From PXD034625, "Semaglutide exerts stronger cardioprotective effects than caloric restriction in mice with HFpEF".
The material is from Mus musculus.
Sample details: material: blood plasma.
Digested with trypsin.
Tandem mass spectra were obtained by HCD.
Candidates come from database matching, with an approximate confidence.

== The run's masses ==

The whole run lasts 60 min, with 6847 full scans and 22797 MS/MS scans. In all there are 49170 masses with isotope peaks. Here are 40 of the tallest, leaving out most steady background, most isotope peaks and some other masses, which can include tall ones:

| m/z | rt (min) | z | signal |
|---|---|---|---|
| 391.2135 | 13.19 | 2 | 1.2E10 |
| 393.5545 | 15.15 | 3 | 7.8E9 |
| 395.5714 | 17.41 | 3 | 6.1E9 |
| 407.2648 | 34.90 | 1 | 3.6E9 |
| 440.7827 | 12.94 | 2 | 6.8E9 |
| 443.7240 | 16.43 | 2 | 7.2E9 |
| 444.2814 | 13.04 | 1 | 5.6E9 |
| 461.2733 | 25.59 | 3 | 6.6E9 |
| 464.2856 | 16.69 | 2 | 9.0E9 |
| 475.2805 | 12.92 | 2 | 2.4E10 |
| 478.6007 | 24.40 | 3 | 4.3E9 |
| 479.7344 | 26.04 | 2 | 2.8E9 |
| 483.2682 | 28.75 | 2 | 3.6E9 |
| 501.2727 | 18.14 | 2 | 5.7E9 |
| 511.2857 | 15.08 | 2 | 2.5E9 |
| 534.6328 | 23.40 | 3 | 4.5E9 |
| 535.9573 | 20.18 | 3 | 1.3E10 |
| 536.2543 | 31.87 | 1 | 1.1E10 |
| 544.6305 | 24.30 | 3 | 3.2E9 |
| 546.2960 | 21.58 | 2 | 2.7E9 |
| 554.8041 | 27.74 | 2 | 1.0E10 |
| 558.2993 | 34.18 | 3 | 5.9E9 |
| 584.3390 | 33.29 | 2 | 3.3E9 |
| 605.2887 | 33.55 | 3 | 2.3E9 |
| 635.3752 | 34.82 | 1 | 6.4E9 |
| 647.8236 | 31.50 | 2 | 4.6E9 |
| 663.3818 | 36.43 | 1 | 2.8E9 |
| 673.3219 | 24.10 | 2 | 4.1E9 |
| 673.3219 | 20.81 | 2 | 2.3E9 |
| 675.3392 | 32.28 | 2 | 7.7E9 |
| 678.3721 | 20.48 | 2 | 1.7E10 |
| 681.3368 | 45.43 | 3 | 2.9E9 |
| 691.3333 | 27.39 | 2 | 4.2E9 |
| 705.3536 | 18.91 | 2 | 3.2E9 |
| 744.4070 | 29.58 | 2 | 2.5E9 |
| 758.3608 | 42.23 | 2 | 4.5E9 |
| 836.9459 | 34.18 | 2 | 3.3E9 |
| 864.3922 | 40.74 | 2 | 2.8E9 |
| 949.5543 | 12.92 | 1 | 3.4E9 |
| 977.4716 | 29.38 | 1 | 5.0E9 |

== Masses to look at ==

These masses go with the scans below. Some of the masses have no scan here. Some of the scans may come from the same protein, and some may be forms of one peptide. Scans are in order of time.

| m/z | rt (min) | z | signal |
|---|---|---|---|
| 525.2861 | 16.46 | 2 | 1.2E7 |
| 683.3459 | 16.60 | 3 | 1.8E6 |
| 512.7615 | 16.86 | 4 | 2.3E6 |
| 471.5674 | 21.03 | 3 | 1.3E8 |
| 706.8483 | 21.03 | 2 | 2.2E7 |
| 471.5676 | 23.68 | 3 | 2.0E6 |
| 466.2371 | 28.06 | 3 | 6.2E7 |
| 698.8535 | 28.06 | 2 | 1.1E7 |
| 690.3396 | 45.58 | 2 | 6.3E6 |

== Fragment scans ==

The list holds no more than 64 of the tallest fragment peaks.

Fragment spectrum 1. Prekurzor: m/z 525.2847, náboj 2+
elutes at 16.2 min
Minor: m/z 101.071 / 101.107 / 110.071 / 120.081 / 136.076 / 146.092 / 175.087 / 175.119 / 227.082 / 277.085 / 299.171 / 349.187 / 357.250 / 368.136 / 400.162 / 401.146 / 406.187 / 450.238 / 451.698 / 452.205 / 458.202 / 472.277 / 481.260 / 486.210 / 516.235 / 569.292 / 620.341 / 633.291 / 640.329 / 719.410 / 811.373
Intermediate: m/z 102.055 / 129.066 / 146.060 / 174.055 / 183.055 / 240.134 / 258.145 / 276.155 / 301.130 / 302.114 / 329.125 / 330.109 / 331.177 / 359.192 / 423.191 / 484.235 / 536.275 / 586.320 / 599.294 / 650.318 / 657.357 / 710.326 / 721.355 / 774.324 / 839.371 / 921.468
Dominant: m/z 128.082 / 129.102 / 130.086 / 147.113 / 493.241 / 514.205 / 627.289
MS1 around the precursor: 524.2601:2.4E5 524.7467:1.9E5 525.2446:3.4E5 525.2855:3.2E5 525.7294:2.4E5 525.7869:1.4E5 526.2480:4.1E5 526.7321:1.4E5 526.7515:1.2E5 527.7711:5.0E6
Ranking:
  KSDVGITW[+15.9949]K [40%]
  none of these [60%]
Source protein: Inhibitor of carbonic anhydrase (Inhca, Q9DBD0), if the peptide is right
Identified fragments:
ion	m/z
y(1)	147.113
y(2)	349.187
y(3)	450.238
y(5)	620.341
y(6)	719.410
y(8)	921.468
y(1)-H2O	129.102
y(1)-NH3	130.086
y(2)-H2O	331.177
a(1)	101.107

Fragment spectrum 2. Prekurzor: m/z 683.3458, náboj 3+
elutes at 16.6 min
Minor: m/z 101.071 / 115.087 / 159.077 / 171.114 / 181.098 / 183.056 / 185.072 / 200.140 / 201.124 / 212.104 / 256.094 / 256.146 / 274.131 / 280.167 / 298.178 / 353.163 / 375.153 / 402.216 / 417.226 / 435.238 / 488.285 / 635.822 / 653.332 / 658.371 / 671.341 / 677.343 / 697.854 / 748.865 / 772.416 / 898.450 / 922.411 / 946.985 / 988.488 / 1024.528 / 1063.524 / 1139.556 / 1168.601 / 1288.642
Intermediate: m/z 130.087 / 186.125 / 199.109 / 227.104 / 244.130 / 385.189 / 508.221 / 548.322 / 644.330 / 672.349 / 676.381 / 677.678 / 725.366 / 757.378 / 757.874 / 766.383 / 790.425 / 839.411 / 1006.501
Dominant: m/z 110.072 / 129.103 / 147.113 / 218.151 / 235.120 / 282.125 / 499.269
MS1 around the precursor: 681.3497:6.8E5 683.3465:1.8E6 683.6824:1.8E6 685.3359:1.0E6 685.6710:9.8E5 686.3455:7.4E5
Ranking:
  HPTVLQNTDGKNPEPW[+15.9949]AK [60%]
  HPTVLQNTDGKNPEP[+15.9949]WAK [10%]
  none of these [30%]
The fragments leave the site open.
Source protein: Inhibitor of carbonic anhydrase (Inhca, Q9DBD0), if the peptide is right
Identified fragments (top candidate):
ion	m/z
y(1)	147.113
y(2)	218.151
b(2)	235.120
b(4)	435.238
b(5)	548.322
b(6)	676.381
b(7)	790.425
b(9)	1006.501
b(10)	1063.524
b(12) 2+	653.332
b(14) 2+	766.383
y(1)-H2O	129.103
y(1)-NH3	130.087
y(2)-H2O	200.140
y(2)-NH3	201.124
y(3)-H2O	402.216
y(4)-H2O	499.269
y(6)-H2O	725.366
y(7)-H2O	839.411
y(9)-H2O	1024.528
y(10)-H2O	1139.556
y(16)-H2O 2+	898.450
y(17)-H2O 2+	946.985
b(4)-H2O	417.226
b(6)-H2O	658.371
b(7)-H2O	772.416
b(9)-H2O	988.488
b(12)-NH3	1288.642
b(12)-H2O 2+	644.330
b(14)-H2O 2+	757.378
b(14)-NH3 2+	757.874
parent-H2O 3+	677.343
parent-NH3 3+	677.678
int. PT-CO	171.114
int. PT-H2O	181.098
int. GK	186.125
int. PT	199.109
int. NP	212.104
int. PE	227.104
int. PTV-H2O	280.167
int. PTV	298.178
imm. Q	101.071
imm. H	110.072

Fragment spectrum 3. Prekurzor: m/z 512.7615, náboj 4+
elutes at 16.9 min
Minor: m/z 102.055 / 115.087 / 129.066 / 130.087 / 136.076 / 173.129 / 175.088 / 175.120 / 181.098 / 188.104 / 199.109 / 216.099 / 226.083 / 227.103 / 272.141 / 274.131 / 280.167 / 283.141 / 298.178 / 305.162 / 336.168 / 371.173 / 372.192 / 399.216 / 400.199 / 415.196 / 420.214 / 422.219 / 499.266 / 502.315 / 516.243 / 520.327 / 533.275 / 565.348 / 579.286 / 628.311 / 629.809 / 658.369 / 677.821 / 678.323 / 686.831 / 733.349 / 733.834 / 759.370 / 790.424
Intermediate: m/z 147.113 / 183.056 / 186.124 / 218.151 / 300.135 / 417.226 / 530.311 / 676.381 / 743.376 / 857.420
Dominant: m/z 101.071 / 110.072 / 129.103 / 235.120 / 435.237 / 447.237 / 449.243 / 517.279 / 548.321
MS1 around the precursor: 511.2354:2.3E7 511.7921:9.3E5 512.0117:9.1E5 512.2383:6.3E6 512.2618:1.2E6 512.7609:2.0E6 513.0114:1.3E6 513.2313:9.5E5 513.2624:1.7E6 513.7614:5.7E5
Ranking:
  HPTVLQNTDGKNPEPW[+15.9949]AK [55%]
  HPTVLQNTDGKNPEP[+15.9949]WAK [15%]
  none of these [30%]
The fragments leave the site open.
Source protein: Inhibitor of carbonic anhydrase (Inhca, Q9DBD0), if the peptide is right
Identified fragments (top candidate):
ion	m/z
y(1)	147.113
y(2)	218.151
y(4)	517.279
y(6)	743.376
y(6) 2+	372.192
y(7)	857.420
y(10) 2+	579.286
y(11) 2+	629.809
y(11) 3+	420.214
y(12) 2+	686.831
b(2)	235.120
b(3)	336.168
b(4)	435.237
b(5)	548.321
b(6)	676.381
b(7)	790.424
y(1)-H2O	129.103
y(1)-NH3	130.087
y(4)-H2O	499.266
y(5)-H2O	628.311
y(12)-H2O 2+	677.821
y(12)-NH3 2+	678.323
b(4)-H2O	417.226
b(5)-H2O	530.311
b(6)-H2O	658.369
a(5)	520.327
int. PT-H2O	181.098
int. GK	186.124
int. NT-CO	188.104
int. PT	199.109
int. NT	216.099
int. PE	227.103
int. PW[+15.9949]-CO	272.141
int. PTV-H2O	280.167
int. PTV	298.178
int. PW[+15.9949]	300.135
int. PW[+15.9949]A	371.173
int. DGKN	415.196
imm. Q	101.071
imm. E	102.055
imm. H	110.072

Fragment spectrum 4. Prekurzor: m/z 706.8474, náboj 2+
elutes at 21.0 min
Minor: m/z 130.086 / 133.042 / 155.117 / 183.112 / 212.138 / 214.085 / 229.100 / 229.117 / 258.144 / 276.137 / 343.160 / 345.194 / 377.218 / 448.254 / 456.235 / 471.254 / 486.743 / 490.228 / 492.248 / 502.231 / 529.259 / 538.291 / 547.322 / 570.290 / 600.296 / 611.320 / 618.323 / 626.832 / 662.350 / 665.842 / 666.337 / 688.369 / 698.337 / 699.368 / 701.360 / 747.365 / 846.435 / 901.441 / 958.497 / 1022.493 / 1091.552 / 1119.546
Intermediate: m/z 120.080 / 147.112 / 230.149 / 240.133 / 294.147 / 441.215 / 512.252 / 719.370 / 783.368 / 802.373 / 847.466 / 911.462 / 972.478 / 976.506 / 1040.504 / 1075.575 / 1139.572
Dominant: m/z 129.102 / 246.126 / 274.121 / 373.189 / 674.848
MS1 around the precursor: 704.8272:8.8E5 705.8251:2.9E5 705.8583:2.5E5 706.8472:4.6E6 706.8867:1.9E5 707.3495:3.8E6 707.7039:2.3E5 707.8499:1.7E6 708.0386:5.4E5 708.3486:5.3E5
Ranking:
  C[+57.0215]LVEKGDVAFM[+15.9949]K [99%]
Source protein: Inhibitor of carbonic anhydrase (Inhca, Q9DBD0)
Identified fragments:
ion	m/z
y(1)	147.112
y(2)	294.147
y(3)	441.215
y(4)	512.252
y(5)	611.320
y(7)	783.368
y(8)	911.462
y(8) 2+	456.235
y(9)	1040.504
y(10)	1139.572
y(10) 2+	570.290
y(11) 2+	626.832
b(2)	274.121
b(3)	373.189
b(4)	502.231
b(7)	802.373
b(8)	901.441
b(9)	972.478
b(9) 2+	486.743
b(10)	1119.546
y(1)-H2O	129.102
y(1)-NH3	130.086
y(2)-CH4SO	230.149
y(2)-H2O	276.137
y(3)-CH4SO	377.218
y(4)-CH4SO	448.254
y(5)-CH4SO	547.322
y(6)-CH4SO	662.350
y(7)-CH4SO	719.370
y(8)-CH4SO	847.466
y(9)-CH4SO	976.506
y(9)-H2O	1022.493
y(10)-CH4SO	1075.575
y(10)-CH4SO 2+	538.291
y(11)-NH3 2+	618.323
a(1)	133.042
a(2)	246.126
a(3)	345.194
a(10)	1091.552
parent-CH4SO 2+	674.848
parent-NH3 2+	698.337
int. VE	229.117
int. EK-H2O	240.133
int. EK	258.144
int. GDVA	343.160
imm. F	120.080

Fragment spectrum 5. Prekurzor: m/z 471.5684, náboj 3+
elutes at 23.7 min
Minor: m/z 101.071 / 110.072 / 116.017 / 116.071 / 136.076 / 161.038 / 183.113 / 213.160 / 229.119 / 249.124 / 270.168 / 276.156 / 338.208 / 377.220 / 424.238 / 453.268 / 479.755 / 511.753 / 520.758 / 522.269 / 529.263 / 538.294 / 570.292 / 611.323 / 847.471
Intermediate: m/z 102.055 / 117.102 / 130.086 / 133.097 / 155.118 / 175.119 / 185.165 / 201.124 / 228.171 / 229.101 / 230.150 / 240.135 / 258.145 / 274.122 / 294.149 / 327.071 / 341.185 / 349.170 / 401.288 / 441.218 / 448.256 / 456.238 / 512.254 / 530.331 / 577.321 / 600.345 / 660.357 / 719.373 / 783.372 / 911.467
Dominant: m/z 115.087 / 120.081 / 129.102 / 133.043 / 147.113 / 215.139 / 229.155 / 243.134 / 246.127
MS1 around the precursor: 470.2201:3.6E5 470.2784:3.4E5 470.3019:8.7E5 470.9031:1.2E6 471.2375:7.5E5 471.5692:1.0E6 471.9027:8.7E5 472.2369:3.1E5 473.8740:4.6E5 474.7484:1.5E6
Same neutral mass as scan 4, in a different charge state, but 3 min later. Shared peaks include scan 4's y(2), y(3), y(4), y(5), y(7), y(8), y(8) 2+ and y(10) 2+.
Ranking:
  C[+57.0215]LVEKGDVAFM[+15.9949]K [99%]
Source protein: Inhibitor of carbonic anhydrase (Inhca, Q9DBD0)
Identified fragments:
ion	m/z
y(1)	147.113
y(2)	294.149
y(3)	441.218
y(4)	512.254
y(5)	611.323
y(7)	783.372
y(8)	911.467
y(8) 2+	456.238
y(9) 2+	520.758
y(10) 2+	570.292
b(2)	274.122
y(1)-H2O	129.102
y(1)-NH3	130.086
y(2)-CH4SO	230.150
y(3)-CH4SO	377.220
y(4)-CH4SO	448.256
y(7)-CH4SO	719.373
y(8)-CH4SO	847.471
y(8)-CH4SO 2+	424.238
y(9)-H2O 2+	511.753
y(10)-CH4SO 2+	538.294
a(1)	133.043
a(2)	246.127
imm. E	102.055
imm. F	120.081

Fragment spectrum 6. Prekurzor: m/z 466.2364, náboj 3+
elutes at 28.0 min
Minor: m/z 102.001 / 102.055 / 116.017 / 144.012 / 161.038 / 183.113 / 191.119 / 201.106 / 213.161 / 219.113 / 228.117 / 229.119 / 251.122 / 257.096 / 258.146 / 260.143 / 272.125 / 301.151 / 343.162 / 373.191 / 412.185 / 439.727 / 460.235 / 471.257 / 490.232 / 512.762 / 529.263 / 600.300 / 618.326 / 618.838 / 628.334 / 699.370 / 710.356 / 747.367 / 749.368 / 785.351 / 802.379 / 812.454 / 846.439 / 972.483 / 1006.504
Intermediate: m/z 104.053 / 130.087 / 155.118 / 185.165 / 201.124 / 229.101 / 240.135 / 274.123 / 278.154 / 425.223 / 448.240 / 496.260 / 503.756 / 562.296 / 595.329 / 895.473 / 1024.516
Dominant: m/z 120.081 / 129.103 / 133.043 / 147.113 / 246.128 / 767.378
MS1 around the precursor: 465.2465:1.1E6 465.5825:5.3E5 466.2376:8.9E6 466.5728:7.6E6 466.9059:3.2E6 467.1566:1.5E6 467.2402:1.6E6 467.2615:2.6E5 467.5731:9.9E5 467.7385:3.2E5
Compared with scan 4, this peptide measures about 15.99 Da lighter. Shared peaks include scan 4's b(2), b(3), b(7), b(9) and y(1). Shifted by that mass: scan 4's y(2) to 278.154, y(3) to 425.223, y(4) to 496.260, y(5) to 595.329, y(7) to 767.378.
Ranking:
  C[+57.0215]LVEKGDVAFMK [99%]
Source protein: Inhibitor of carbonic anhydrase (Inhca, Q9DBD0)
Identified fragments:
ion	m/z
y(1)	147.113
y(2)	278.154
y(3)	425.223
y(4)	496.260
y(5)	595.329
y(6)	710.356
y(7)	767.378
y(8)	895.473
y(8) 2+	448.240
y(9)	1024.516
y(9) 2+	512.762
y(10) 2+	562.296
y(11) 2+	618.838
b(2)	274.123
b(3)	373.191
b(7)	802.379
b(9)	972.483
y(1)-H2O	129.103
y(1)-NH3	130.087
y(2)-H2O	260.143
y(7)-H2O	749.368
y(8)-NH3 2+	439.727
y(9)-H2O	1006.504
y(9)-H2O 2+	503.756
b(7)-NH3	785.351
a(1)	133.043
a(2)	246.128
parent-H2O 3+	460.235
int. LV-CO	185.165
int. AF-CO	191.119
int. VE-CO	201.124
int. LV	213.161
int. AF	219.113
int. VE	229.119
int. EK-H2O	240.135
int. EK	258.146
int. GDV	272.125
int. KGD	301.151
int. GDVA	343.162
imm. E	102.055
imm. M	104.053
imm. F	120.081

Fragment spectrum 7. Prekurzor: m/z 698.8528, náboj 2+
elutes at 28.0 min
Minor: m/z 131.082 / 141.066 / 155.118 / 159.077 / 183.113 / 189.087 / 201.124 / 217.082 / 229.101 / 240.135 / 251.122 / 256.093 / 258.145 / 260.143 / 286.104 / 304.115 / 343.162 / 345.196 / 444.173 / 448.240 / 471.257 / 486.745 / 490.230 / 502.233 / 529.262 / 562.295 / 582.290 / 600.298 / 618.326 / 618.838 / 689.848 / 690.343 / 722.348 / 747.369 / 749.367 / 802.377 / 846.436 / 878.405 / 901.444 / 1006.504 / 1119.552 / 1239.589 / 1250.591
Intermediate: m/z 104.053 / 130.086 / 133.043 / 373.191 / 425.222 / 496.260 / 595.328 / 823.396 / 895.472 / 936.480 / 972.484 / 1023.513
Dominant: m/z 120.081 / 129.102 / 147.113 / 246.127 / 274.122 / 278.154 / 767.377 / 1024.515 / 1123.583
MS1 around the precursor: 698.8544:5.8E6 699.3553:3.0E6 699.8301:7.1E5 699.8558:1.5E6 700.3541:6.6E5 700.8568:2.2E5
The same neutral mass as scan 6, in a different charge state and at about the same time. Recurring here: scan 6's y(4), y(5), y(7), y(8), y(8) 2+, y(9), y(10) 2+ and y(11) 2+.
Ranking:
  C[+57.0215]LVEKGDVAFMK [99%]
Source protein: Inhibitor of carbonic anhydrase (Inhca, Q9DBD0)
Identified fragments:
ion	m/z
y(1)	147.113
y(2)	278.154
y(3)	425.222
y(4)	496.260
y(5)	595.328
y(7)	767.377
y(8)	895.472
y(8) 2+	448.240
y(9)	1024.515
y(10)	1123.583
y(10) 2+	562.295
y(11) 2+	618.838
b(2)	274.122
b(3)	373.191
b(4)	502.233
b(7)	802.377
b(8)	901.444
b(9)	972.484
b(9) 2+	486.745
b(10)	1119.552
b(11)	1250.591
y(1)-H2O	129.102
y(1)-NH3	130.086
y(2)-H2O	260.143
y(7)-H2O	749.367
y(9)-H2O	1006.504
a(1)	133.043
a(2)	246.127
a(3)	345.196
parent-H2O 2+	689.848
parent-NH3 2+	690.343
int. EK-H2O	240.135
int. EK	258.145
int. GDVA	343.162
imm. M	104.053
imm. F	120.081

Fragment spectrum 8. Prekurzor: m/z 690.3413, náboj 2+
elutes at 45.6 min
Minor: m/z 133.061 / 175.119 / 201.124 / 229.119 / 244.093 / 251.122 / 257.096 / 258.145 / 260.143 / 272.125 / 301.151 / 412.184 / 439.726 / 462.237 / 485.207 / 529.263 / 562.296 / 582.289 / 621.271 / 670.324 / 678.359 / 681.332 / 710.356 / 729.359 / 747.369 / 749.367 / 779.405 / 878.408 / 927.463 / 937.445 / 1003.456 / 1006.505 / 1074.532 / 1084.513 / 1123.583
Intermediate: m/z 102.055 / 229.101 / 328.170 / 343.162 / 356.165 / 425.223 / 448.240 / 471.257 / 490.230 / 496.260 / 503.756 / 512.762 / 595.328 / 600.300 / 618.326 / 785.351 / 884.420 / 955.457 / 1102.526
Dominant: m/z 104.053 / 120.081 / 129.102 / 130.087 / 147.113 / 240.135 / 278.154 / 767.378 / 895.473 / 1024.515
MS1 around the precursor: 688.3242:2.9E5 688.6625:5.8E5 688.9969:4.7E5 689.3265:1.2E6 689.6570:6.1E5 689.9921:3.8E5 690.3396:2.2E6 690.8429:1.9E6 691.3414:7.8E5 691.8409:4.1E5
Compared with scan 6, this peptide measures about 17.02 Da lighter. Shared peaks include that scan's y(5), y(6), y(7), y(8), y(8) 2+, y(9), y(9) 2+ and y(10) 2+. Moved by the same mass: scan 6's b(2) to 257.096, b(3) to 356.165, b(7) to 785.351, b(9) to 955.457.
Ranking:
  C[+39.9949]LVEKGDVAFMK [75%]
  none of these [25%]
Source protein: Inhibitor of carbonic anhydrase (Inhca, Q9DBD0), if the peptide is right
Identified fragments:
ion	m/z
y(1)	147.113
y(2)	278.154
y(3)	425.223
y(4)	496.260
y(5)	595.328
y(6)	710.356
y(7)	767.378
y(8)	895.473
y(8) 2+	448.240
y(9)	1024.515
y(9) 2+	512.762
y(10)	1123.583
y(10) 2+	562.296
b(2)	257.096
b(3)	356.165
b(4)	485.207
b(6)	670.324
b(7)	785.351
b(8)	884.420
b(9)	955.457
b(10)	1102.526
y(1)-H2O	129.102
y(1)-NH3	130.087
y(2)-H2O	260.143
y(7)-H2O	749.367
y(8)-NH3 2+	439.726
y(9)-H2O	1006.505
y(9)-H2O 2+	503.756
b(9)-H2O	937.445
b(10)-H2O	1084.513
a(2)	229.101
a(3)	328.170
a(9)	927.463
a(10)	1074.532
parent-H2O 2+	681.332
int. VE-CO	201.124
int. VE	229.119
int. EK-H2O	240.135
int. EK	258.145
int. GDV	272.125
int. KGD	301.151
int. GDVA	343.162
imm. E	102.055
imm. M	104.053
imm. F	120.081

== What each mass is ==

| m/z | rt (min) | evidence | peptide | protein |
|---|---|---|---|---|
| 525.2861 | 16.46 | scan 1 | KSDVGITW[+15.9949]K (only a guess) | Inhca, if the peptide is right |
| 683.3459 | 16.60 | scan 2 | HPTVLQNTDGKNPEPW[+15.9949]AK (uncertain) | Inhca, if the peptide is right |
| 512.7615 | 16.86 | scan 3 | HPTVLQNTDGKNPEPW[+15.9949]AK (uncertain) | Inhca, if the peptide is right |
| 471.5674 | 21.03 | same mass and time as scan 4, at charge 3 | C[+57.0215]LVEKGDVAFM[+15.9949]K | Inhca |
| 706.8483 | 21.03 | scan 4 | C[+57.0215]LVEKGDVAFM[+15.9949]K | Inhca |
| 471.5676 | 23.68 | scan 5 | C[+57.0215]LVEKGDVAFM[+15.9949]K | Inhca |
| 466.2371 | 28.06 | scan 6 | C[+57.0215]LVEKGDVAFMK | Inhca |
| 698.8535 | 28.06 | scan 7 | C[+57.0215]LVEKGDVAFMK | Inhca |
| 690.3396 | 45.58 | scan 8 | C[+39.9949]LVEKGDVAFMK (uncertain) | Inhca, if the peptide is right |